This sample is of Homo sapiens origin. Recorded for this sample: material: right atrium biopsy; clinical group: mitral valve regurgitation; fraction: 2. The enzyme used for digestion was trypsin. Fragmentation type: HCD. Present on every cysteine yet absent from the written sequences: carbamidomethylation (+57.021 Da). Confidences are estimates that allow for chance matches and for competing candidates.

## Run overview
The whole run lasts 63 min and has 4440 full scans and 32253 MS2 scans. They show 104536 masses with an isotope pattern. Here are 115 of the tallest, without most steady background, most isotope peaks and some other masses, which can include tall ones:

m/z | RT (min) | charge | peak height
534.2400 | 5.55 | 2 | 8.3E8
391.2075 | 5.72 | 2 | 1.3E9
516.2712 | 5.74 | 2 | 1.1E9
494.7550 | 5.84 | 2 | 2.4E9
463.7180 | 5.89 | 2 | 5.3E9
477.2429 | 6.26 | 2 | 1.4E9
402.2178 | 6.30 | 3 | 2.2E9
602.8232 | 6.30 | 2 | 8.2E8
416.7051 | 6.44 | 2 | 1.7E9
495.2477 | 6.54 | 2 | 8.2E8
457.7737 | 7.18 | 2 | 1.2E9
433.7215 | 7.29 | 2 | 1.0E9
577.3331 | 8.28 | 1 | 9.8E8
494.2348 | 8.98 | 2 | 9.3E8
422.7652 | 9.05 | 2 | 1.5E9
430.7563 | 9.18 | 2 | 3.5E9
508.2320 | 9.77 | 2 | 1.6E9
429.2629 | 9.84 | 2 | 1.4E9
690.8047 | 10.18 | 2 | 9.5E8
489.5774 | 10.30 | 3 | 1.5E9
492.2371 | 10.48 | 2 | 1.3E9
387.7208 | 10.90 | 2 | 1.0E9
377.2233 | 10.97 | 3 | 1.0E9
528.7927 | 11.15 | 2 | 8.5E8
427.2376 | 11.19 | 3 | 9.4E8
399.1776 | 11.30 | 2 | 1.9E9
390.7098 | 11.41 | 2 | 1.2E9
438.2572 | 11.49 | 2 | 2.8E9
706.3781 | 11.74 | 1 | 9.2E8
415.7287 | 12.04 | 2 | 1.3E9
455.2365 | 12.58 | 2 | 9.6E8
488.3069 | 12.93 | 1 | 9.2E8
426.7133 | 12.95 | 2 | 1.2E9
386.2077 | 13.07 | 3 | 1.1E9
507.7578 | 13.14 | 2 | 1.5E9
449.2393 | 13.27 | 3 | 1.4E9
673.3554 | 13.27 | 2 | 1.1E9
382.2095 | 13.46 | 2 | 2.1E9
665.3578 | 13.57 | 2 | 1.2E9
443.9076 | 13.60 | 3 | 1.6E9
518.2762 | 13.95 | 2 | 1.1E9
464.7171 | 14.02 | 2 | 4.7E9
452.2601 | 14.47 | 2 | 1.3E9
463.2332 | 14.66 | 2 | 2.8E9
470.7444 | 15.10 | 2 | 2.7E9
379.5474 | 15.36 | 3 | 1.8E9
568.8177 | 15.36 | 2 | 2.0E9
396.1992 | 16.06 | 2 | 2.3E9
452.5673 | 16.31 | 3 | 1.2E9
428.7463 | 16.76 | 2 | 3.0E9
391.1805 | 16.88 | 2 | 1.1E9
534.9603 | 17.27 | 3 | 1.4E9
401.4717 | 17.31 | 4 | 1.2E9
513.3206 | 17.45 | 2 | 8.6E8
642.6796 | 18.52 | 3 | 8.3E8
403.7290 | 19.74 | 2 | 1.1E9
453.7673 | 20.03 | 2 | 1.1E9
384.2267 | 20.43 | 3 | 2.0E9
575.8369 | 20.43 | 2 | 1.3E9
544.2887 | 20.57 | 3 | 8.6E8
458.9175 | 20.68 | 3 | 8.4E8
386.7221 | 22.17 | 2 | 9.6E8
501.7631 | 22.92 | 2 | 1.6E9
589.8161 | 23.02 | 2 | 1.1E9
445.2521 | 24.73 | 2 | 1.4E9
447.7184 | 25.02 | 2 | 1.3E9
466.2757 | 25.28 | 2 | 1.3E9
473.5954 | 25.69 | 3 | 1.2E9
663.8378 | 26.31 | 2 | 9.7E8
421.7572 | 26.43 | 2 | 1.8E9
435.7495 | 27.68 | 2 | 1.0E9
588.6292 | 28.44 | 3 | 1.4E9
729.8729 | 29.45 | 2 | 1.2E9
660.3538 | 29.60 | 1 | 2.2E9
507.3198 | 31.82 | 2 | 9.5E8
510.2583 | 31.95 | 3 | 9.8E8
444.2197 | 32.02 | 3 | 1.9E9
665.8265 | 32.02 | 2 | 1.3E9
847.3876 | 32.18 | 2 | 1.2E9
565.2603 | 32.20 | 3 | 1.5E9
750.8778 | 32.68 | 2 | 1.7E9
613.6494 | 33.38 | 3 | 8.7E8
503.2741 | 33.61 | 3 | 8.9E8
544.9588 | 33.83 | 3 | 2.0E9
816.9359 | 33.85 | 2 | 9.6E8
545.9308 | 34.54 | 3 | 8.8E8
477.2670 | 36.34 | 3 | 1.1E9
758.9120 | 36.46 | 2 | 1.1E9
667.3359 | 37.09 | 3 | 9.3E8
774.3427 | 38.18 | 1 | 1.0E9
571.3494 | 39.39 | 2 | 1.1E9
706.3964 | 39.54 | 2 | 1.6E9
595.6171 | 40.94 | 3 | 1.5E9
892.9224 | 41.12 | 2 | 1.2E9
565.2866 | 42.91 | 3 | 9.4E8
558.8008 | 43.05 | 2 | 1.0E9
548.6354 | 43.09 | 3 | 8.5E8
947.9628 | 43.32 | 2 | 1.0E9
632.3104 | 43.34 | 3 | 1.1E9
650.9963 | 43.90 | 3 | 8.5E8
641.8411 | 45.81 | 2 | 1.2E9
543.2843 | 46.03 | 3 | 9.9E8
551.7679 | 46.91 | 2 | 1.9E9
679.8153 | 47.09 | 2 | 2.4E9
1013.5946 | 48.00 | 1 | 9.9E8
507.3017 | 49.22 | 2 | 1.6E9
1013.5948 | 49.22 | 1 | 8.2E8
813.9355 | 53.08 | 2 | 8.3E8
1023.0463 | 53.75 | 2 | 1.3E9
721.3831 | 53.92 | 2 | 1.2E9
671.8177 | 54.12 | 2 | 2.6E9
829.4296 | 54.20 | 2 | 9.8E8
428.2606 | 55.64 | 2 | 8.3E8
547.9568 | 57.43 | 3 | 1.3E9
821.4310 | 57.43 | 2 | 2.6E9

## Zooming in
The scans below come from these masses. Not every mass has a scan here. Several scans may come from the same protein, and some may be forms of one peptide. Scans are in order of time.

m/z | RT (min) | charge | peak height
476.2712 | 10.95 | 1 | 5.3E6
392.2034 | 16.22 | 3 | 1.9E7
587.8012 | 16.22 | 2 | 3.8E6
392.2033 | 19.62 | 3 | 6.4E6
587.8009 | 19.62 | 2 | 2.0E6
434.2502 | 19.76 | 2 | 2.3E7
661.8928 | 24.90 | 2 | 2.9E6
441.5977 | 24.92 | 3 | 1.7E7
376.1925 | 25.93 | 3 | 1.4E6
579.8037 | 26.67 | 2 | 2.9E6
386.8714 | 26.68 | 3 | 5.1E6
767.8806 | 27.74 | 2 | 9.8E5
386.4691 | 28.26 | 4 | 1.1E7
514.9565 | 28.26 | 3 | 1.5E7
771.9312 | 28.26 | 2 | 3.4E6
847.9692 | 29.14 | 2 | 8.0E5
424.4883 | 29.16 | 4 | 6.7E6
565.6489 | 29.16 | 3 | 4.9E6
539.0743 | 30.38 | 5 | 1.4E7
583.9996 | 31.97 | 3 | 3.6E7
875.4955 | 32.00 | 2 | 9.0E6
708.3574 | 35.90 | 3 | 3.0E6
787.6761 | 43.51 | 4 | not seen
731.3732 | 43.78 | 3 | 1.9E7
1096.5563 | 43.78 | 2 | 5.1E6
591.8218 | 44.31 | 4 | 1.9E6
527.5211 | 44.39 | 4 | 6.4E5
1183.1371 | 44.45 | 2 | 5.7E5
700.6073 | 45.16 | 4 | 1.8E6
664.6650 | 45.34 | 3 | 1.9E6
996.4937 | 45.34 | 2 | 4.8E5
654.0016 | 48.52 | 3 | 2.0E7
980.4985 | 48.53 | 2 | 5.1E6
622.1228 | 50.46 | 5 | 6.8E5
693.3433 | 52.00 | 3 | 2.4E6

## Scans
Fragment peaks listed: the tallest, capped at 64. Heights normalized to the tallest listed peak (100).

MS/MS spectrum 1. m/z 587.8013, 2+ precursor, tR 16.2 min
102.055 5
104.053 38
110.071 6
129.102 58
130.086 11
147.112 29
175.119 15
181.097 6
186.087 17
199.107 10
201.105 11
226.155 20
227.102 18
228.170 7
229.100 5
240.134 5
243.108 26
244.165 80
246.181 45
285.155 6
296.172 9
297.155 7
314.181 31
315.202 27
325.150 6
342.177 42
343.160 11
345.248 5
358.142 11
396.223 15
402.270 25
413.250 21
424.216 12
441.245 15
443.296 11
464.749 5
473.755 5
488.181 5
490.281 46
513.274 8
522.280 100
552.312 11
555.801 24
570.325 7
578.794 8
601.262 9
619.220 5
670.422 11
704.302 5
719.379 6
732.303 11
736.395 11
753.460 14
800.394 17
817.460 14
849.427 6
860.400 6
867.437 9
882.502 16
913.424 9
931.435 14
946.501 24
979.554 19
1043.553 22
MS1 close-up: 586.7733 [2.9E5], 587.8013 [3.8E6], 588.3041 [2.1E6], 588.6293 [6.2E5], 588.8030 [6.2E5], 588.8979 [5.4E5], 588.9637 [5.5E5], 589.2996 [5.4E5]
First choice: MPEM(ox)NIKAPK
Estimated probability: 0.99
Source protein: Neuroblast differentiation-associated protein AHNAK (AHNAK, Q09666)
Peak labels:
y9(2+) 522.280
y2 244.165
y1-18 129.102
y9-64(2+) 490.281
Imm-M 104.053
y1 147.112
y3 315.202
y8 946.501
parent-64(2+) 555.801
y9 1043.553
y2-18 226.155
y9-64 979.554
int PE 227.102
y8-64 882.502
b8 931.435
y7-64 753.460
y7 817.460
y4 443.296
y1-17 130.086
b3 358.142
a2 201.105
b6 732.303
y6 670.422
int PE-28 199.107
b8-64 867.437
b8-18 913.424
int PEM(ox)NI 601.262
y9-18(2+) 513.274
parent-18(2+) 578.794
b7 860.400
y8(2+) 473.755
y8-18(2+) 464.749
int PEM(ox)N 488.181
b5 619.220
b2 229.100
Imm-E 102.055

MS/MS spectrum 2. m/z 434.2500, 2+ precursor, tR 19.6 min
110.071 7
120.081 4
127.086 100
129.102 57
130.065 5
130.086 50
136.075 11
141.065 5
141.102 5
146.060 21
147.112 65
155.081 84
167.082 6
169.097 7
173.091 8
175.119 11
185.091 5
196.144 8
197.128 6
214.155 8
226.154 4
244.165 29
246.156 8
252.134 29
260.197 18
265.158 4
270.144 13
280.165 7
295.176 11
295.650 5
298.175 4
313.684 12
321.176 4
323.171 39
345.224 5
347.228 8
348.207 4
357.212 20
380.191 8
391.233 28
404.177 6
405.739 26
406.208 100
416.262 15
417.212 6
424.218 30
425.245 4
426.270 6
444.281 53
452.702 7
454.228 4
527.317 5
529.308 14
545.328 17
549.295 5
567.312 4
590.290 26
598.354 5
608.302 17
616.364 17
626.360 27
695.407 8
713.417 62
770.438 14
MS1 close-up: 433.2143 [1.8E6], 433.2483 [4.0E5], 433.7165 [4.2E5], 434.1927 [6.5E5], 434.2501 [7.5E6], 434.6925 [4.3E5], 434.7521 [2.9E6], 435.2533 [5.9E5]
First choice: GPALDIKGP
Estimated probability: 0.80
Alternatives: none of these - 0.20
Source protein: Neuroblast differentiation-associated protein AHNAK (AHNAK, Q09666), if the peptide is right
Peak labels:
a2 127.086
b2 155.081
y7 713.417
y8(2+) 405.739
y7(2+) 357.212
y2 173.091
b7 695.407
b5 454.228
b7(2+) 348.207
b6 567.312
parent-18(2+) 425.245

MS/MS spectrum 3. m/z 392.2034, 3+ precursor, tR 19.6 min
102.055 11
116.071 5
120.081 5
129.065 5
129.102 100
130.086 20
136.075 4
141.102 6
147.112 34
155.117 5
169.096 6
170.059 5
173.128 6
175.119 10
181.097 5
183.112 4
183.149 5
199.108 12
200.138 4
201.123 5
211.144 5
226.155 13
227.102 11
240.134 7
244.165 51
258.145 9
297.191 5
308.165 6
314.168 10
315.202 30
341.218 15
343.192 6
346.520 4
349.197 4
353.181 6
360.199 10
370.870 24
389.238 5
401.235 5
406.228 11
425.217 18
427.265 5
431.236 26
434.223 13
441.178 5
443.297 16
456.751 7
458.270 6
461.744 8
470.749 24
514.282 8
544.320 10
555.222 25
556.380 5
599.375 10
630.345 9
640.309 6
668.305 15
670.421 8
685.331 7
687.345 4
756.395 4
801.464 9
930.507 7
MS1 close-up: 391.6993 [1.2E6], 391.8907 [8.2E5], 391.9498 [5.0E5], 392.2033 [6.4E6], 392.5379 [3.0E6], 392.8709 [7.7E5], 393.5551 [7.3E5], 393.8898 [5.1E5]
Same neutral mass as scan 1, in a different charge state, but 3 min later. A modification may sit on another residue here, which would move the fragments between the two sites. Shared peaks include scan 1's y1, y2, y3, y4 and y6.
First choice: M(ox)PEMNIKAPK
Estimated probability: 0.99
Source protein: Neuroblast differentiation-associated protein AHNAK (AHNAK, Q09666)
Peak labels:
y1-18 129.102
y2 244.165
y1 147.112
y3 315.202
b5-64 555.222
parent-64(3+) 370.870
y1-17 130.086
y4 443.297
b6-64 668.305
y2-18 226.155
Imm-E 102.055
y7 801.464
y9(2+) 514.282
y6 670.421
y8-18(2+) 456.751
y8 930.507
y9(3+) 343.192
y5 556.380
b2-64 181.097
b4-64 441.178
int NIKA 427.265
y3-18 297.191
y7(2+) 401.235

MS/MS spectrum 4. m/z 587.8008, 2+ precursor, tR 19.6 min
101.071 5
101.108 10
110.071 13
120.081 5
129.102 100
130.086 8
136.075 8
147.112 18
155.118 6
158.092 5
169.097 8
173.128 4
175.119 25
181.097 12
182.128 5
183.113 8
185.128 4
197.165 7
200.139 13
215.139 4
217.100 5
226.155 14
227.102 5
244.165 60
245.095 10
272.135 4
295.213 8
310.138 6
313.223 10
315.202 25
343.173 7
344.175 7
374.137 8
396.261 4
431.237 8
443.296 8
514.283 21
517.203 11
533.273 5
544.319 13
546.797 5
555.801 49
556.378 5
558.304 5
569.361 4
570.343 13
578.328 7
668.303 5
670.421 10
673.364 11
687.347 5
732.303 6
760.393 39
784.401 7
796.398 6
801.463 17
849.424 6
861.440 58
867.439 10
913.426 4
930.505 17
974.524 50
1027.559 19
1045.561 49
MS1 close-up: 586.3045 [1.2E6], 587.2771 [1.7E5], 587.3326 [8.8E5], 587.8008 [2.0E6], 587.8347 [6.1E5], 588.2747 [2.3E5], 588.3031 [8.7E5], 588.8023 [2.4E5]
The same precursor as scan 1, but 3 min later. A modification may sit on another residue here, which would move the fragments between the two sites. The peaks in common include scan 1's b6, y1, y2, y3, y4 and y6.
First choice: M(ox)PEMNIKAPK
Estimated probability: 0.99
Source protein: Neuroblast differentiation-associated protein AHNAK (AHNAK, Q09666)
Peak labels:
y1-18 129.102
y2 244.165
parent-64(2+) 555.801
y3 315.202
y9(2+) 514.283
y9 1027.559
y1 147.112
y8 930.505
y7 801.463
y2-18 226.155
b2-64 181.097
b8-64 867.439
y6 670.421
Imm-K 101.108
b2 245.095
int IKA 313.223
y1-17 130.086
y4 443.296
b3 374.137
b3-64 310.138
b6 732.303
b7-64 796.398
y5 556.378
a2 217.100
b6-64 668.303
b8-18 913.426

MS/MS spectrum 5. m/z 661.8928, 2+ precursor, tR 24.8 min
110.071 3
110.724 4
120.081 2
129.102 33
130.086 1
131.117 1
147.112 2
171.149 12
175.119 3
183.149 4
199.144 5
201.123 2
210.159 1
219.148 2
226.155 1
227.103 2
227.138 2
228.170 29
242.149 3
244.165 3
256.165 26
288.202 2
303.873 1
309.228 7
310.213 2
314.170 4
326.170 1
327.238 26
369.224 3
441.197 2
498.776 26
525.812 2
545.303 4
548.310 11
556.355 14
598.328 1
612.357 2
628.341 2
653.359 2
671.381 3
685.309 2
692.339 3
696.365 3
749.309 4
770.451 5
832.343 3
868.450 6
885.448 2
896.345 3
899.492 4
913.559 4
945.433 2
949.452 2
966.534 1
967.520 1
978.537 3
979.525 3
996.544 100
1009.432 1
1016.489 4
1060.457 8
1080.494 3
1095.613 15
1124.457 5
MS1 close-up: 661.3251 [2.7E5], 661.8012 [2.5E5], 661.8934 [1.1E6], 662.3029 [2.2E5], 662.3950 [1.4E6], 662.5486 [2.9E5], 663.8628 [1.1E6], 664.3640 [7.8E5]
First choice: VKVPEVDVRGPK
Estimated probability: 0.99
Source protein: Neuroblast differentiation-associated protein AHNAK (AHNAK, Q09666)
Peak labels:
y9 996.544
y1-18 129.102
b2 228.170
y9(2+) 498.776
b3 327.238
y10 1095.613
y5 556.355
y10(2+) 548.310
b3-18 309.228
y7 770.451
y8 899.492
int VDV 314.170
y6 671.381
y9-18 978.537
y9-17 979.525
int PEVDVR 696.365
y2 244.165
int PE 227.103
b3-17 310.213
y2-17 227.138
y1 147.112
int PEVD 441.197
y11(2+) 612.357
y1-17 130.086
y2-18 226.155
b2-18 210.159
int VPE 326.170

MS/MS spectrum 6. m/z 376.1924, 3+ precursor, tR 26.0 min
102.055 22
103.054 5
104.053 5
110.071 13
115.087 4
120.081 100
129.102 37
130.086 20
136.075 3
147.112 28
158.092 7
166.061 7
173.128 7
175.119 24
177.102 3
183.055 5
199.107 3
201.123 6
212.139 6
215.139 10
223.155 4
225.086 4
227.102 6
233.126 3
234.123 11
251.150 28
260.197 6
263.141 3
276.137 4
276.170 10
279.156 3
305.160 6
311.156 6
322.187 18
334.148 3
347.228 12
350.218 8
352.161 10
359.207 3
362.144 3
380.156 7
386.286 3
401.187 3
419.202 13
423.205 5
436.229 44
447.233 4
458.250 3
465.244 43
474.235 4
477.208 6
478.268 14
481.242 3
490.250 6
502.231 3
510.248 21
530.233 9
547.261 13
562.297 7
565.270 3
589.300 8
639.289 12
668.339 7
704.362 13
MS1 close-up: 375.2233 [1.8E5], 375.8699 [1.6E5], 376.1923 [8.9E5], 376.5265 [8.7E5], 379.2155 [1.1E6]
First choice: FKM(ox)PEMSIK
Estimated probability: 0.99
Source protein: Neuroblast differentiation-associated protein AHNAK (AHNAK, Q09666)
Peak labels:
Imm-F 120.081
y1-18 129.102
y1 147.112
Imm-E 102.055
y1-17 130.086
y4 478.268
y6 704.362
y3 347.228
b2 276.170
y5-18 589.300
y2 260.197
y8(2+) 490.250
b3 423.205
Imm-M 104.053
b3-64 359.207
int KM(ox)PE 502.231
y8-64(2+) 458.250
y8-18(2+) 481.242
Likely also present: LHVDPENFR, 3+, precursor 376.19. Ions: y1 175.119, b2 251.150, y2 322.187, b3 350.218, y3 436.229, b4 465.244, b5 562.297, y4 565.270

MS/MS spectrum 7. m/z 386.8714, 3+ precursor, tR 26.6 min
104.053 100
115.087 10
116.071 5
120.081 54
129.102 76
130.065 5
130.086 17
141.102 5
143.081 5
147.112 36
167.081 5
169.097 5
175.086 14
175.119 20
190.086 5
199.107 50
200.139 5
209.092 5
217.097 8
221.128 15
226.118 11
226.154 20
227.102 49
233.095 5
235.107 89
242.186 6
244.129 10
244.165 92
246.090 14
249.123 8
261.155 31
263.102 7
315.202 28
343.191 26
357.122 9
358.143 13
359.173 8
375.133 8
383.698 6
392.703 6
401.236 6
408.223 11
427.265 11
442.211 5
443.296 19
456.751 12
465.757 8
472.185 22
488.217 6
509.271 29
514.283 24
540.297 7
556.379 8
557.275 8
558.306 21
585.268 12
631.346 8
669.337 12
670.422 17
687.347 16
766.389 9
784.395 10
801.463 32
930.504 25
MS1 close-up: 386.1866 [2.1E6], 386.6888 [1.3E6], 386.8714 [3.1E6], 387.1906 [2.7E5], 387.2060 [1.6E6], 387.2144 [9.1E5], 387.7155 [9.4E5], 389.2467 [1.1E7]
Compared with scan 4, the neutral mass is about 15.99 Da lighter. Shared peaks include scan 4's y2, y3, y4, y5, y6, y7, y8 and y9(2+). Moved by the same mass: scan 4's b3 to 358.143.
First choice: MPEMNIKAPK
Estimated probability: 0.99
Source protein: Neuroblast differentiation-associated protein AHNAK (AHNAK, Q09666)
Peak labels:
Imm-M 104.053
y2 244.165
y1-18 129.102
y1 147.112
y7 801.463
y3 315.202
y9(3+) 343.191
y8 930.504
y9(2+) 514.283
int PEMN 472.185
y2-18 226.154
y4 443.296
y6 670.422
y1-17 130.086
b3 358.143
y8-18(2+) 456.751
int PEMNI 585.268
int NIKA 427.265
int EMN-18 357.122
int MNI 359.173
int EMN 375.133
y8(2+) 465.757
y5 556.379
y7(2+) 401.236
int EMNI 488.217

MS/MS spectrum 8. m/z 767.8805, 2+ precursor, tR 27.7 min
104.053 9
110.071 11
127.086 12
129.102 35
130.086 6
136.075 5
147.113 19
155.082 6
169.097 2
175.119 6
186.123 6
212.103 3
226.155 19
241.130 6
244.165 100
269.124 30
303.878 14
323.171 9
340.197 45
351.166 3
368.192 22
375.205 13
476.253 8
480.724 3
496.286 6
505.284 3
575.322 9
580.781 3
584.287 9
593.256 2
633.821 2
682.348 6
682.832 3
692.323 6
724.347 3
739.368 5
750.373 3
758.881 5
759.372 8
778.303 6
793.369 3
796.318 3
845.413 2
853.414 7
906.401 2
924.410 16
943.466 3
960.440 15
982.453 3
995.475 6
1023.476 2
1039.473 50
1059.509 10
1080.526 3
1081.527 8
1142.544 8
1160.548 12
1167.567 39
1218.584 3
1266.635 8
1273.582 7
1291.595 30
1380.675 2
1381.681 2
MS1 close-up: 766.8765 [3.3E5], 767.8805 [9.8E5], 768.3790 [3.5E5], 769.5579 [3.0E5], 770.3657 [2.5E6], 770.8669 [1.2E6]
First choice: GPNVKGEYDVTMPK
Estimated probability: 0.99
Source protein: Neuroblast differentiation-associated protein AHNAK (AHNAK, Q09666)
Peak labels:
y2 244.165
y9 1039.473
a4 340.197
y10 1167.567
y1-18 129.102
b12 1291.595
b3 269.124
b4 368.192
y1 147.113
y2-18 226.155
b9 960.440
y3 375.205
b11 1160.548
a2 127.086
b10 1059.509
y10(2+) 584.287
Imm-M 104.053
y5 575.322
y11 1266.635
b11-18 1142.544
y4 476.253
parent-17(2+) 759.372
b12-18 1273.582
y7 853.414
y1-17 130.086
b2 155.082
int KG 186.123
b7 682.348
b5 496.286
a3 241.130
y13(2+) 739.368
parent-18(2+) 758.881
Imm-Y 136.075
b4-17 351.166
y8 982.453
b9(2+) 480.724
b11(2+) 580.781
int PN 212.103
y12 isotope 1381.681
y12 1380.675
b8 845.413
y11(2+) 633.821

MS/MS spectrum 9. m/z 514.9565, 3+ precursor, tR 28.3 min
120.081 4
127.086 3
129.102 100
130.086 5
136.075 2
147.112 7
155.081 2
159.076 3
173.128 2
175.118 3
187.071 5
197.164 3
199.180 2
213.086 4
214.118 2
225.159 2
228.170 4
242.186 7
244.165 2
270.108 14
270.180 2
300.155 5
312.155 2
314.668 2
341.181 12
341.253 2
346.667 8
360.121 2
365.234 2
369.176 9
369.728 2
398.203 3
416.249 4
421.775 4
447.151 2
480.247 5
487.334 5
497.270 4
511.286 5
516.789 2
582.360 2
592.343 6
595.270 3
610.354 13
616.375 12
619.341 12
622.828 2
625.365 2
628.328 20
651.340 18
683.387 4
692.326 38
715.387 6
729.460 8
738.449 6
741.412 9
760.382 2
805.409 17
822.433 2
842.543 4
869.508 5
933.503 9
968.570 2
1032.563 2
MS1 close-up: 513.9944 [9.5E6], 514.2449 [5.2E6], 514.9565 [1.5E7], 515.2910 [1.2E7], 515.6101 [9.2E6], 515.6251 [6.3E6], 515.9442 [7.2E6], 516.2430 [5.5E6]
First choice: LKGPDVKLPDM(ox)SVK
Estimated probability: 0.99
Source protein: Neuroblast differentiation-associated protein AHNAK (AHNAK, Q09666)
Peak labels:
y1-18 129.102
y6 692.326
y6-64 628.328
y12(2+) 651.340
y7 805.409
int GPD 270.108
b6 610.354
y12-64(2+) 619.341
y7-64 741.412
y8 933.503
int GPDV 369.176
y6(2+) 346.667
b2 242.186
y1 147.112
y13(2+) 715.387
b7 738.449
b6-18 592.343
y4 480.247
b5 511.286
y8-64 869.508
y1-17 130.086
y4-64 416.249
y2-18 228.170
y13-64(2+) 683.387
int KGPD 398.203
y5 595.270
b2-17 225.159
y9(2+) 516.789
a6 582.360
y11(2+) 622.828
int VKL 341.253
int PDM(ox) 360.121
int PDV 312.155
int PDM(ox)S 447.151
y9 1032.563
y9-64 968.570
b7(2+) 369.728
y6-64(2+) 314.668

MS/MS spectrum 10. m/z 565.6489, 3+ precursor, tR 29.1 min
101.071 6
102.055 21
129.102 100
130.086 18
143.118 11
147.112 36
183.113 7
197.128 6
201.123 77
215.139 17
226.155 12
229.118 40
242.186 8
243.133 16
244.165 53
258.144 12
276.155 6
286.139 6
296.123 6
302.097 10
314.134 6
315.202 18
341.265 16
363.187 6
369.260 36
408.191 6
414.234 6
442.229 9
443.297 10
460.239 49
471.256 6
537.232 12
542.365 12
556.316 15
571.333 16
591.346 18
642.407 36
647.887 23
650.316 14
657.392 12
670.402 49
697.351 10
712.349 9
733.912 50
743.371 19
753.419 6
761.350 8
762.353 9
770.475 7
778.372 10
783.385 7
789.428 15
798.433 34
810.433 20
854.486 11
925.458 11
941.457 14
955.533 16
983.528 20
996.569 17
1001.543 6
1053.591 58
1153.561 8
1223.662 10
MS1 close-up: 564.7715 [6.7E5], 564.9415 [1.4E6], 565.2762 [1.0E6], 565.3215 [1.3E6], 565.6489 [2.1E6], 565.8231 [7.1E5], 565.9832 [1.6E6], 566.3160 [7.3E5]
First choice: VEGDLKGPEIDVKAPK
Estimated probability: 0.99
Source protein: Neuroblast differentiation-associated protein AHNAK (AHNAK, Q09666)
Peak labels:
y1-18 129.102
a2 201.123
y10 1053.591
y2 244.165
y14(2+) 733.912
b2 229.118
y1 147.112
y15(2+) 798.433
y12(2+) 647.887
Imm-E 102.055
y1-17 130.086
y11(2+) 591.346
y3 315.202
y9 996.569
y15-18(2+) 789.428
a3 258.144
y6 657.392
y2-18 226.155
y5 542.365
b9 925.458
y4 443.297
int EGD 302.097
int LK 242.186
b11 1153.561
y7 770.475
int GDLK 414.234
b3 286.139
Likely also present: LEEAGGATSVQIEM(ox)NK, 3+, precursor 564.94. Ions: b2 243.133, y3 408.191, y4 537.232, y5 650.316, y6 778.372

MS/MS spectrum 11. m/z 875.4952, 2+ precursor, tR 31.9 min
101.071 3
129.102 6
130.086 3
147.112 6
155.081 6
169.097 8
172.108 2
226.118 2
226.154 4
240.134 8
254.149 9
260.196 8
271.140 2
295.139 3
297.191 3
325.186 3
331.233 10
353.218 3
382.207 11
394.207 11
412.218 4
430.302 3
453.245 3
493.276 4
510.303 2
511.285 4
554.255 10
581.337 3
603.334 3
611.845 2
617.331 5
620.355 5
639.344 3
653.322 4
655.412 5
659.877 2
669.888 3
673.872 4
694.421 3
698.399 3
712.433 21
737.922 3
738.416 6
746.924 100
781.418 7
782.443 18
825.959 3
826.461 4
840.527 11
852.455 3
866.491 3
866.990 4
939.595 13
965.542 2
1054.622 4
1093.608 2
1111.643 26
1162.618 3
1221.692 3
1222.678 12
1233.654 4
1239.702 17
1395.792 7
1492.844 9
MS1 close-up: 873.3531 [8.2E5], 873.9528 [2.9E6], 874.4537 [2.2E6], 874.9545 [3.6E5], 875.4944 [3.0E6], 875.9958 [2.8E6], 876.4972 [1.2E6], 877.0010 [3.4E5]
First choice: VSAPGVQGDVKGPQVALK
Estimated probability: 0.99
Source protein: Neuroblast differentiation-associated protein AHNAK (AHNAK, Q09666)
Peak labels:
y15(2+) 746.924
y11 1111.643
y7 712.433
y16(2+) 782.443
y12 1239.702
y9 939.595
y12-17 1222.678
y8 840.527
int PGVQ 382.207
b5-18 394.207
y3 331.233
int PGVQGD 554.255
y15 1492.844
int PGV 254.149
b3-18 240.134
y2 260.196
b2-18 169.097
y14 1395.792
y1 147.112
y15-17(2+) 738.416
y1-18 129.102
int PG 155.081
y6 655.412
y12(2+) 620.355
b6-18 493.276
y10 1054.622
y17(2+) isotope 826.461
parent-18(2+) isotope 866.990
b6 511.285
b5 412.218
y4 430.302
y13(2+) 669.888
y12-18 1221.692
y17(2+) 825.959
y14(2+) 698.399
b7 639.344
parent-18(2+) 866.491
int PQV 325.186
y1-17 130.086
y15-18(2+) 737.922
Imm-Q 101.071
y12-17(2+) 611.845
int PQ 226.118

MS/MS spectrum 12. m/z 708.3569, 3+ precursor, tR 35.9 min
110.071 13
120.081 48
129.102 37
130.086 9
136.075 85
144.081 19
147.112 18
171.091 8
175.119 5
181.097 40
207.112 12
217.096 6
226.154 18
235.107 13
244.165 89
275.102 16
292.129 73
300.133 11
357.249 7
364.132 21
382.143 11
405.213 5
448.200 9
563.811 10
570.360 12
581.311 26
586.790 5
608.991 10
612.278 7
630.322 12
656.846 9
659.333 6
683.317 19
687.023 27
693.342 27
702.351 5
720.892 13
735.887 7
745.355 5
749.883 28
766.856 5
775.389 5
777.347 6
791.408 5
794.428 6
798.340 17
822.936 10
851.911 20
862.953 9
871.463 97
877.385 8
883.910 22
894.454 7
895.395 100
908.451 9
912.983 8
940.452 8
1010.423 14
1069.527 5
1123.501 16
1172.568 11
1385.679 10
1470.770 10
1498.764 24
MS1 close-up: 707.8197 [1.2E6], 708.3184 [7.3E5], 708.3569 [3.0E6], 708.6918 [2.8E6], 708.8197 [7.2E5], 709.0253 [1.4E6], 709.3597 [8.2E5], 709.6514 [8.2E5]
First choice: FSM(ox)PGFKGEGREVDVNLPK
Estimated probability: 0.99
Source protein: Neuroblast differentiation-associated protein AHNAK (AHNAK, Q09666)
Peak labels:
y16(2+) 871.463
y2 244.165
Imm-F 120.081
y1-18 129.102
parent-64(3+) 687.023
y16(3+) 581.311
b16(2+) 883.910
b3-18 364.132
y2-18 226.154
y1 147.112
b2 235.107
y13(2+) 720.892
y5 570.360
a2 207.112
y17(3+) 630.322
b3 382.143
y15(2+) 822.936
y10(2+) 563.811
y16-17(2+) 862.953
y12(2+) 656.846
y1-17 130.086
b17(2+) 940.452
y3 357.249
b2-18 217.096
y14(2+) 794.428
y18(3+) 659.333
b14(2+) 777.347
parent-18(3+) 702.351

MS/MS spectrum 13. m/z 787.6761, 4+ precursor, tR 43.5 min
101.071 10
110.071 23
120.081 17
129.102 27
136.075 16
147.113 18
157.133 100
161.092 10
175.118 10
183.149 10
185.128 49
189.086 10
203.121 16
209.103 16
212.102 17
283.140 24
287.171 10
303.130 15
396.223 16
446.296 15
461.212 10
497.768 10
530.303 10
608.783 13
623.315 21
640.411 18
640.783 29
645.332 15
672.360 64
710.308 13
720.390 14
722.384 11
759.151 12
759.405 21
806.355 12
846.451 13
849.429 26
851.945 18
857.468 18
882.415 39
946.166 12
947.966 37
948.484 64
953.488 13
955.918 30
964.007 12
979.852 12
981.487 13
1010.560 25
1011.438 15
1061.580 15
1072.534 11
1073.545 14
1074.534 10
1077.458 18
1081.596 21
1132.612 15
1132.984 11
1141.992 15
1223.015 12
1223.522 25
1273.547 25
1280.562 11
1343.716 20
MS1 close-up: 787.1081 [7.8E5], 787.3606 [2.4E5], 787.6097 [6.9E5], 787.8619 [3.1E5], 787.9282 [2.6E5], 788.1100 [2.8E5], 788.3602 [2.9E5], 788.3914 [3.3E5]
First choice: LPTGQISGPEIKGGLKGSEVGFHGAAPDISVK isolated at M+1
Estimated probability: 0.60
Alternatives: none of these - 0.40
Source protein: Neuroblast differentiation-associated protein AHNAK (AHNAK, Q09666), if the peptide is right
Peak labels:
y1-18 129.102
Imm-H 110.071
y31(4+) isotope 759.405
y9 857.468
y1 147.113
Imm-F 120.081
y4 446.296
y26(3+) 846.451
y31(4+) 759.151
a2 183.149
Imm-Q 101.071
y10(2+) 497.768

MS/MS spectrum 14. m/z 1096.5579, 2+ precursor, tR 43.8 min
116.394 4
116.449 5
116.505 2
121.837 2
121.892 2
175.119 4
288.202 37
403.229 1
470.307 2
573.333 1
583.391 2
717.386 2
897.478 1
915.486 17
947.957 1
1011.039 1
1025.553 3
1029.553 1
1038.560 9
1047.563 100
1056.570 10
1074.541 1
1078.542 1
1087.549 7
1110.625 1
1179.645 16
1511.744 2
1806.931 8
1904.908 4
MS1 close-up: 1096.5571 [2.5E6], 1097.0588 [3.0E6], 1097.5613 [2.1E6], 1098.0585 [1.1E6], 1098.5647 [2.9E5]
First choice: TVIRLPSGSGAAS(ph)PTGSAVDIR
Estimated probability: 0.90
Source protein: Neuroblast differentiation-associated protein AHNAK (AHNAK, Q09666)
Peak labels:
parent-98(2+) 1047.563
y2 288.202
y9 915.486
b13-98 1179.645
b20-98 1806.931
parent-18(2+) 1087.549
y1 175.119
b20 1904.908
b4 470.307
b5 583.391
y7 717.386
y17-98 1511.744
b12 1110.625
y3 403.229
y9-18 897.478
y5 573.333

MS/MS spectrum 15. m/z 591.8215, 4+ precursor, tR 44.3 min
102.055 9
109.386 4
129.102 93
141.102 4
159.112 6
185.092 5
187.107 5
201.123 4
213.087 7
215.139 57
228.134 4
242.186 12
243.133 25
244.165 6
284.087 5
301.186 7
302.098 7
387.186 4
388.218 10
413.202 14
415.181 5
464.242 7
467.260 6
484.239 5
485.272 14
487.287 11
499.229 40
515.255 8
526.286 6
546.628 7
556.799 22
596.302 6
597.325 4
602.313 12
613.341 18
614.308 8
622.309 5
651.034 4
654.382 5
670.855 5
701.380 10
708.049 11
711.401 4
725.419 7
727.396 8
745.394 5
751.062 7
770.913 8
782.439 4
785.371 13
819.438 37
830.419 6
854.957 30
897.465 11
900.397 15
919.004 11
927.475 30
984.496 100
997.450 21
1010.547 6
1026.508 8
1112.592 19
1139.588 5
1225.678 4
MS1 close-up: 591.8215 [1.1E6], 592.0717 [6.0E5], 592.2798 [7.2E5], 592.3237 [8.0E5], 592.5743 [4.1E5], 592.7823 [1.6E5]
First choice: LEGDIKAPSLDIKGPEVDVSGPK
Estimated probability: 0.99
Source protein: Neuroblast differentiation-associated protein AHNAK (AHNAK, Q09666)
Peak labels:
y10 984.496
y1-18 129.102
a2 215.139
y16(2+) 819.438
y9 927.475
y17(2+) 854.957
b2 243.133
y11(2+) 556.799
y11 1112.592
y12(2+) 613.341
int PSLD 413.202
y14(3+) 485.272
y6 602.313
int IK 242.186
y21(3+) 708.049
y18(2+) 919.004
y5 487.287
y4 388.218
y7 701.380
Imm-E 102.055
b7 727.396
y15(2+) 770.913
int EGD 302.098
y22(3+) 751.062
y16(3+) 546.628
y9(2+) 464.242
y3 301.186
y2 244.165
int PSLDI 526.286
y8 830.419
int VS-28 159.112
y10-17(2+) 484.239
b4 415.181
y13(2+) 670.855
int PS 185.092
int PSLDIK 654.382
int VS 187.107
b11 1139.588
int EGD-18 284.087
a4 387.186
y12 1225.678
int SL 201.123

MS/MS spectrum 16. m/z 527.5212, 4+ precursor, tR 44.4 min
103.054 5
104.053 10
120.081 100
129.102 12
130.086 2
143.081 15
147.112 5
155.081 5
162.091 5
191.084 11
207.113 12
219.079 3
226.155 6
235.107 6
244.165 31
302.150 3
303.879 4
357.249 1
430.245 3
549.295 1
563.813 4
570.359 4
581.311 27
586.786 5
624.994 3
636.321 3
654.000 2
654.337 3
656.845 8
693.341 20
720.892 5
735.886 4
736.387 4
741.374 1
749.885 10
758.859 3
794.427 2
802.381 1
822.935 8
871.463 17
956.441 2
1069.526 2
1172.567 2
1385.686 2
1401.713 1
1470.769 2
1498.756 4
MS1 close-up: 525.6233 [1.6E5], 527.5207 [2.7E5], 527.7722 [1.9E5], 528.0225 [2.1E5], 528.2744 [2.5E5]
Compared with scan 12, this peptide measures about 15.99 Da lighter. Shared peaks include scan 12's y5, y10(2+), y12(2+), y13(2+), y14(2+), y15(2+), y16(2+) and y16(3+). Shifted by that mass, divided by the ion's charge: that scan's y17(3+) to 624.994, y18(3+) to 654.000.
First choice: FSMPGFKGEGREVDVNLPK
Estimated probability: 0.99
Source protein: Neuroblast differentiation-associated protein AHNAK (AHNAK, Q09666)
Peak labels:
Imm-F 120.081
y2 244.165
y16(3+) 581.311
y16(2+) 871.463
a2 207.113
y1-18 129.102
int SM-28 191.084
Imm-M 104.053
y15(2+) 822.935
y12(2+) 656.845
y2-18 226.155
b2 235.107
y13(2+) 720.892
int PG 155.081
y1 147.112
y10(2+) 563.813
y5 570.359
int SM 219.079
y17(3+) 624.994
int PGF 302.150
y18(3+) isotope 654.337
int PGFK 430.245
y14(2+) 794.427
y1-17 130.086
y18(3+) 654.000
y3 357.249

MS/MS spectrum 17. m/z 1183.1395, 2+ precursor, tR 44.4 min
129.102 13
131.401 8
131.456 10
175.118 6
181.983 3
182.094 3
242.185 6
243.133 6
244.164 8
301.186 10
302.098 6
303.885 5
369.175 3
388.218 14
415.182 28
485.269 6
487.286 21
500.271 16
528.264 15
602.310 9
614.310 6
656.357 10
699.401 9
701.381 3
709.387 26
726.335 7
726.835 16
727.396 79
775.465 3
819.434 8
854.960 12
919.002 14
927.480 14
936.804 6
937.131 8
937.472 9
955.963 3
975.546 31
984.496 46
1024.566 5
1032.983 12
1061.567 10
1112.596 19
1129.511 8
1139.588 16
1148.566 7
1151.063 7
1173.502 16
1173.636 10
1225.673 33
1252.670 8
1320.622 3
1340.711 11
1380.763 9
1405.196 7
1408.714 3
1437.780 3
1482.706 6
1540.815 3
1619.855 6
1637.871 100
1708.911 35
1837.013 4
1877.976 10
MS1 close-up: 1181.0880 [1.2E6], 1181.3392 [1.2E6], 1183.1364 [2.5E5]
First choice: LEGDIKAPSLDIKGPEVDVSGPK isolated at M+1
Estimated probability: 0.99
Source protein: Neuroblast differentiation-associated protein AHNAK (AHNAK, Q09666)
Peak labels:
y16 1637.871
b7 727.396
y10 984.496
y17 1708.911
y12 1225.673
y19(2+) 975.546
b4 415.182
b7-18 709.387
y5 487.286
y11 1112.596
b11 1139.588
a5 500.271
b5 528.264
y4 388.218
y18(2+) 919.002
y9 927.480
y1-18 129.102
y17(2+) 854.960
y13 1340.711
b6 656.357
y21(2+) 1061.567
y3 301.186
parent-18(2+) 1173.636
b18 1877.976
b13 1380.763
y6 602.310
a7 699.401
b12 1252.670
y16(2+) 819.434
y2 244.164
int EGD 302.098
y16-18 1619.855
b2 243.133
int IK 242.185
b10 1024.566
y18 1837.013
y7 701.381
b14 1437.780
y15 1540.815

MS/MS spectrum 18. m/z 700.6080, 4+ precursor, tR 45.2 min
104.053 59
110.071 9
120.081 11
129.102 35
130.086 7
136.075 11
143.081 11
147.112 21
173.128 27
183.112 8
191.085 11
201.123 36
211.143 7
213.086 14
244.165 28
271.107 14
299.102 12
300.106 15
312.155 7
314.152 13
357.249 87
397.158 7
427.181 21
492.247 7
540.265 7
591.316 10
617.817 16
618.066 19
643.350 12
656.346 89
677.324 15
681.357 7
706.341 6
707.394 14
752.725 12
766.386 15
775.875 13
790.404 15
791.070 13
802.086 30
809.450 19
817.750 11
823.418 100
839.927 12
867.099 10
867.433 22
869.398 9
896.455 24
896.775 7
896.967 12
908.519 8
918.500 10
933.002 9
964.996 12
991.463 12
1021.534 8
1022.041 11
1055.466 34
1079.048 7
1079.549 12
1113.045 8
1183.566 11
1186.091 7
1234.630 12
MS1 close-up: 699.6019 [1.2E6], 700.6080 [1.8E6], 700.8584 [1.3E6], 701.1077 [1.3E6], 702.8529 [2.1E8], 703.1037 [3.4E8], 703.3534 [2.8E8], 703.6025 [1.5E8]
First choice: ISMPDVDLHLKGPNVKGEYDVTM(ox)PK
Estimated probability: 0.99
Source protein: Neuroblast differentiation-associated protein AHNAK (AHNAK, Q09666)
Peak labels:
y22(3+) 823.418
Imm-M 104.053
b2 201.123
y1-18 129.102
y9 1055.466
y2 244.165
a2 173.128
y16(2+) 896.455
y23(3+) isotope 867.433
y1 147.112
int PDVD 427.181
y22(4+) isotope 618.066
y22(4+) 617.817
int PDVDLH 677.324
int PD 213.086
y21(3+) 791.070
y14(2+) 775.875
b3-18 314.152
y15(2+) 839.927
y17(2+) 964.996
y19(2+) isotope 1079.549
y9-64 991.463
y22(2+) 1234.630
y20(3+) 752.725
y10 1183.566
y18(2+) isotope 1022.041
Imm-Y 136.075
y5 591.316
y23(3+) 867.099
y7 869.398
y17-64(2+) 933.002
Imm-H 110.071
b2-18 183.112
y18(2+) 1021.534
y4 492.247
y21(2+) 1186.091
int PDV 312.155
y1-17 130.086
int PDVDL 540.265
y19(2+) 1079.048
y18(3+) 681.357
y6 706.341

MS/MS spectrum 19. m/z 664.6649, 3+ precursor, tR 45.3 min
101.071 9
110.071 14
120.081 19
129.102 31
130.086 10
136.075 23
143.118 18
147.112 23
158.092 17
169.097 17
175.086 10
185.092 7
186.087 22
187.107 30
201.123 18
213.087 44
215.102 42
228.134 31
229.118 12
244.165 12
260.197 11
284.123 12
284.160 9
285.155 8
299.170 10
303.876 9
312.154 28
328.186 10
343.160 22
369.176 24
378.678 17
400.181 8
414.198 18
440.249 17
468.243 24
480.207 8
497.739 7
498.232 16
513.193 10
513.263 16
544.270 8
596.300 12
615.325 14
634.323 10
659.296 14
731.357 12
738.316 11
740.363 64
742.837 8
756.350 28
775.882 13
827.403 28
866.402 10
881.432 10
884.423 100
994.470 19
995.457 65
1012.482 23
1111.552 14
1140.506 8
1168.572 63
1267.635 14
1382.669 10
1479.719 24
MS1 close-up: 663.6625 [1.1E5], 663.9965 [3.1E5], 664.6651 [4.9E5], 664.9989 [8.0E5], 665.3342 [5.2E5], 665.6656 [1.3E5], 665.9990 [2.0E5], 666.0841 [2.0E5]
First choice: VDINAPDVGVQGPDW(diox)HLK
Estimated probability: 0.85
Alternatives: none of these - 0.15
Source protein: Neuroblast differentiation-associated protein AHNAK (AHNAK, Q09666)
Peak labels:
y7 884.423
y8-17 995.457
y13(2+) 740.363
y10 1168.572
int PD 213.087
b2 215.102
int IN 228.134
y1-18 129.102
a2 187.107
int PDV 312.154
y6 827.403
int PDVG 369.176
y13 1479.719
int PDVGV 468.243
y8 1012.482
y1 147.112
int DIN 343.160
int NA 186.087
y8-18 994.470
int DINA 414.198
int DI-28 201.123
int NA-28 158.092
int AP 169.097
y8-17(2+) 498.232
b5 513.263
y11 1267.635
y9 1111.552
y4 615.325
Imm-H 110.071
y14(2+) 775.882
int PDVGVQ 596.300
y13-18(2+) 731.357
int DI 229.118
int APD 284.123
y2 260.197
int INA 299.170
y12 1382.669
y1-17 130.086
y11(2+) 634.323
b9 881.432
b3 328.186
Imm-Q 101.071
int GVQ 285.155
y8-18(2+) 497.739
int PD-28 185.092

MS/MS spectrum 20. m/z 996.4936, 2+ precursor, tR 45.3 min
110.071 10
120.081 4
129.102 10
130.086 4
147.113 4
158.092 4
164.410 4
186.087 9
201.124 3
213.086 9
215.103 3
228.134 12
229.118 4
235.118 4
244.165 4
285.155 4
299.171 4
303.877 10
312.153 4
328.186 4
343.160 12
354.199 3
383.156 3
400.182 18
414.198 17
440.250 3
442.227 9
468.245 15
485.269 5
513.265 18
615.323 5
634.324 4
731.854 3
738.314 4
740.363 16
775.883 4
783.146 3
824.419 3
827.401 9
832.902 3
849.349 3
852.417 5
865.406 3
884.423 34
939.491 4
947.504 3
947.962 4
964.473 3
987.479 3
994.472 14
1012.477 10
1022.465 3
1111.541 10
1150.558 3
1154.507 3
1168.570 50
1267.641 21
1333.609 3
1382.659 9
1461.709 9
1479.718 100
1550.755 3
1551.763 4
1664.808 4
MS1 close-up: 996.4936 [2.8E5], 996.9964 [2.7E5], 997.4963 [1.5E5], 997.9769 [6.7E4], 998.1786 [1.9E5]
Same neutral mass as scan 19, at another charge and at about the same time. Recurring here: scan 19's y9, y10, y11, y11(2+), y12, y13, y13(2+) and y14(2+).
First choice: VDINAPDVGVQGPDW(diox)HLK
Estimated probability: 0.85
Alternatives: none of these - 0.15
Source protein: Neuroblast differentiation-associated protein AHNAK (AHNAK, Q09666)
Peak labels:
y13 1479.718
y10 1168.570
y7 884.423
y11 1267.641
b5 513.265
int DINA 414.198
y13(2+) 740.363
int PDVGV 468.245
y8-18 994.472
int DIN 343.160
int IN 228.134
y1-18 129.102
y8 1012.477
y9 1111.541
Imm-H 110.071
y13-18 1461.709
int NA 186.087
y6 827.401
y12 1382.659
int PD 213.086
b4 442.227
a5 485.269
y4 615.323
y1-17 130.086
int NA-28 158.092
y1 147.113
y14 isotope 1551.763
y14(2+) 775.883
int GVQ 285.155
y11(2+) 634.324
int DI 229.118
b3 328.186
int PDV 312.153
int INA 299.171
y15 1664.808
b2 215.103
y14 1550.755
parent-18(2+) 987.479
y15(2+) 832.902
y13-17(2+) 731.854
y10-18 1150.558
int DI-28 201.124
b8 824.419

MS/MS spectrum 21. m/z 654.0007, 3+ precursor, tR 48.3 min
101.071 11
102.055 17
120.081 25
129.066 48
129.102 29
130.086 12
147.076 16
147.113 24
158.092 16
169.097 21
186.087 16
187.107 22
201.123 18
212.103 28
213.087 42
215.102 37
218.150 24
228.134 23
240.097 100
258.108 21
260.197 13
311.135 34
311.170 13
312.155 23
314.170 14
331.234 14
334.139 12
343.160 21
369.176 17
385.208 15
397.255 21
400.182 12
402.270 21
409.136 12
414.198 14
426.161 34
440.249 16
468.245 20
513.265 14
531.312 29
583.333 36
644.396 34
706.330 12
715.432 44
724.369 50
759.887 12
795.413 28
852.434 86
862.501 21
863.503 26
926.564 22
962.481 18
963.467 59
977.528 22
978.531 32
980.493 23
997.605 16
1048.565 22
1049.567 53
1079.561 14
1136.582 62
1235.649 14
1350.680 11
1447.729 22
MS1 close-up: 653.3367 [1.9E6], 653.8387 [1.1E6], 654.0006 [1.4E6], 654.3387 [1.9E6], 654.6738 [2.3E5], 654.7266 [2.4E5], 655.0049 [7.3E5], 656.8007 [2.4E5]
Relative to scan 20, the neutral mass is about 31.99 Da lighter. Shared peaks include that scan's b2, b5 and y1. Moved by the same mass: scan 20's y4 to 583.333, y6 to 795.413, y7 to 852.434, y9 to 1079.561, y10 to 1136.582.
First choice: VDINAPDVGVQGPDWHLK
Estimated probability: 0.99
Source protein: Neuroblast differentiation-associated protein AHNAK (AHNAK, Q09666)
Peak labels:
y7 852.434
y10 1136.582
b10-17 963.467
y13(2+) 724.369
b2 215.102
y4 583.333
y1-18 129.102
y6 795.413
y1 147.113
parent(2+) 980.493
int PDV 312.155
a2 187.107
y13 1447.729
int DIN 343.160
y3 397.255
int PDVGV 468.245
int PDVG 369.176
y9 1079.561
y11 1235.649
int DINA 414.198
b5 513.265
y2 260.197
y1-17 130.086
y14(2+) 759.887
Imm-Q 101.071
y12 1350.680
Likely also present: EQADFALEALAK, 2+, precursor 653.34. Ions: y2 218.150, b2 258.108, y3 331.234, y4 402.270, y5 531.312, y6 644.396, y7 715.432, y8 862.501, y9 977.528, y10 1048.565

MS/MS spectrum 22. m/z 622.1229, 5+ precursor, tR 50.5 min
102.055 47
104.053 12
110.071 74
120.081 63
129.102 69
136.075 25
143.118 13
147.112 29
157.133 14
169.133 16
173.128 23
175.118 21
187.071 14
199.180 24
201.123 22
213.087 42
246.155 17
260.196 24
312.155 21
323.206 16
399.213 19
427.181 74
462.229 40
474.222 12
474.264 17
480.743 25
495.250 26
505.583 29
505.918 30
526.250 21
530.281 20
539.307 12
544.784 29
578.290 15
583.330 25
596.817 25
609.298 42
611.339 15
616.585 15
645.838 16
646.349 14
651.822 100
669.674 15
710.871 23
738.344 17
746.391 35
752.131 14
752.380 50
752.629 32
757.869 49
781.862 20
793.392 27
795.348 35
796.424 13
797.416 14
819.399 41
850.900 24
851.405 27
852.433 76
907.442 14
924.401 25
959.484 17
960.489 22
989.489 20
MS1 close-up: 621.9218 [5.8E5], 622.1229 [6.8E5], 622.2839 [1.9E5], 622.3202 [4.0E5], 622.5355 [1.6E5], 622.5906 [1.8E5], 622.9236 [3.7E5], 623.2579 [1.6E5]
First choice: VPDVDIRGPKVDIDAPDVDVHGPDWHLK isolated at M+2
Estimated probability: 0.98
Source protein: Neuroblast differentiation-associated protein AHNAK (AHNAK, Q09666)
Peak labels:
y7 852.433
Imm-H 110.071
int PDVD 427.181
y1-18 129.102
y13(2+) 757.869
y13(3+) isotope 505.918
y1 147.112
y13(3+) 505.583
y9(2+) 544.784
y15(2+) isotope 851.405
y14(2+) 793.392
y8(2+) 495.250
y4 583.330
y2 260.196
y15(2+) 850.900
b3 312.155
b5 526.250
y8 989.489
a2 169.133
b12(2+) 646.349
y16(2+) 907.442
b10(2+) 539.307

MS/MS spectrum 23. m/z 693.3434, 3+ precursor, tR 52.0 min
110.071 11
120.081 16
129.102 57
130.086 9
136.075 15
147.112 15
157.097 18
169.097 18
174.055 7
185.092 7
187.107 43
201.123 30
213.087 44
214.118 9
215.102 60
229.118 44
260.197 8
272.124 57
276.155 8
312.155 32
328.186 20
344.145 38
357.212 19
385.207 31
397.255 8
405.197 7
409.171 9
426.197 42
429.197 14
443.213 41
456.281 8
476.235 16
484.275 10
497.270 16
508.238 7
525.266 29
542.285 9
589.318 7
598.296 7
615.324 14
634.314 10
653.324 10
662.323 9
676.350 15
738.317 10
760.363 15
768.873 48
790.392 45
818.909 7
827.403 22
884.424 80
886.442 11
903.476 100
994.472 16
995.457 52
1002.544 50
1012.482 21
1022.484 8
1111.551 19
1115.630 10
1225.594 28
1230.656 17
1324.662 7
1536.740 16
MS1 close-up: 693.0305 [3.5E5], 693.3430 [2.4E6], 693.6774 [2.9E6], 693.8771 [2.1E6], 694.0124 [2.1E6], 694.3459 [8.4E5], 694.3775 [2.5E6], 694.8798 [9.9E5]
First choice: VDIDVPDVNVQGPDW(diox)HLK
Estimated probability: 0.90
Source protein: Neuroblast differentiation-associated protein AHNAK (AHNAK, Q09666)
Peak labels:
y7 884.424
b2 215.102
y1-18 129.102
y8-17 995.457
y13(2+) 768.873
a2 187.107
int PDVN 426.197
b4 443.213
int DID 344.145
int DVP 312.155
int PDVNV 525.266
y10 1225.594
y6 827.403
y8 1012.482
b3 328.186
y9 1111.551
y13 1536.740
y8-18 994.472
y1 147.112
y13-17(2+) 760.363
y4 615.324
Imm-H 110.071
int PDVNVQ 653.324
b5 542.285
y1-17 130.086
y2 260.197
y3 397.255
y11 1324.662
y4-17 598.296
y6-18(2+) 405.197

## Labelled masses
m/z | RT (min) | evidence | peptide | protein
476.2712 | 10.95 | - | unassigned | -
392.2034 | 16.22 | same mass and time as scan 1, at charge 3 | MPEM(ox)NIKAPK | AHNAK
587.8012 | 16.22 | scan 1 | MPEM(ox)NIKAPK | AHNAK
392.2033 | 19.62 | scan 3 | M(ox)PEMNIKAPK | AHNAK
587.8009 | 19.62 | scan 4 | M(ox)PEMNIKAPK | AHNAK
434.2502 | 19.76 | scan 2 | GPALDIKGP (uncertain) | AHNAK, if the peptide is right
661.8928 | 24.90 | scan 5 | VKVPEVDVRGPK | AHNAK
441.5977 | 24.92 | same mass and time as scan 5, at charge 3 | VKVPEVDVRGPK | AHNAK
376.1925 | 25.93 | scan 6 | FKM(ox)PEMSIK | AHNAK
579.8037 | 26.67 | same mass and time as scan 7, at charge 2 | MPEMNIKAPK | AHNAK
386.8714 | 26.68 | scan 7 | MPEMNIKAPK | AHNAK
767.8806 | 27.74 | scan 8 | GPNVKGEYDVTMPK | AHNAK
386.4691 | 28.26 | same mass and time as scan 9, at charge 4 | LKGPDVKLPDM(ox)SVK | AHNAK
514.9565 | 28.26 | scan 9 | LKGPDVKLPDM(ox)SVK | AHNAK
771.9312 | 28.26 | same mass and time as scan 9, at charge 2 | LKGPDVKLPDM(ox)SVK | AHNAK
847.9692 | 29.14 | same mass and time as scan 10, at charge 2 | VEGDLKGPEIDVKAPK | AHNAK
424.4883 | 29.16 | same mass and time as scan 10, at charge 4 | VEGDLKGPEIDVKAPK | AHNAK
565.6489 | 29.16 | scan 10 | VEGDLKGPEIDVKAPK | AHNAK
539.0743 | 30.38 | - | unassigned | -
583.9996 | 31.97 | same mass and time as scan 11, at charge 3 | VSAPGVQGDVKGPQVALK | AHNAK
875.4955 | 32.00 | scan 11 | VSAPGVQGDVKGPQVALK | AHNAK
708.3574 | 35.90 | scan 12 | FSM(ox)PGFKGEGREVDVNLPK | AHNAK
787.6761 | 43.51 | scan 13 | LPTGQISGPEIKGGLKGSEVGFHGAAPDISVK isolated at M+1 (uncertain) | AHNAK, if the peptide is right
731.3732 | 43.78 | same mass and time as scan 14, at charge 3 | TVIRLPSGSGAAS(ph)PTGSAVDIR | AHNAK
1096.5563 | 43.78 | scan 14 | TVIRLPSGSGAAS(ph)PTGSAVDIR | AHNAK
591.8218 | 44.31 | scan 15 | LEGDIKAPSLDIKGPEVDVSGPK | AHNAK
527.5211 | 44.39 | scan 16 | FSMPGFKGEGREVDVNLPK | AHNAK
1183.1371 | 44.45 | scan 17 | LEGDIKAPSLDIKGPEVDVSGPK isolated at M+1 | AHNAK
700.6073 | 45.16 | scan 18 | ISMPDVDLHLKGPNVKGEYDVTM(ox)PK | AHNAK
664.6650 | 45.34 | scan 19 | VDINAPDVGVQGPDW(diox)HLK | AHNAK
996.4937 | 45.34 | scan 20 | VDINAPDVGVQGPDW(diox)HLK | AHNAK
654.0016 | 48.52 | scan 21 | VDINAPDVGVQGPDWHLK | AHNAK
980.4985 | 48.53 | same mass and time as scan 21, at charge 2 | VDINAPDVGVQGPDWHLK | AHNAK
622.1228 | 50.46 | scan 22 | VPDVDIRGPKVDIDAPDVDVHGPDWHLK isolated at M+2 | AHNAK
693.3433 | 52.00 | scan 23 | VDIDVPDVNVQGPDW(diox)HLK | AHNAK

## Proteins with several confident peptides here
- Scans 1, 3, 4, 5, 6, 7, 8, 9, 10, 11, 12, 14, 15, 16, 17, 18, 19, 20, 21, 22 and 23: 14 peptides of Neuroblast differentiation-associated protein AHNAK (AHNAK, Q09666). These scans cover residues 204-225, 520-537, 598-609, 680-693, 818-842, 936-945, 1262-1280, 1439-1447, 1604-1619, 2215-2242, 2620-2637, 2876-2893 and 3318-3340 of its 5890 residues. Scans 2 and 13 may belong here too.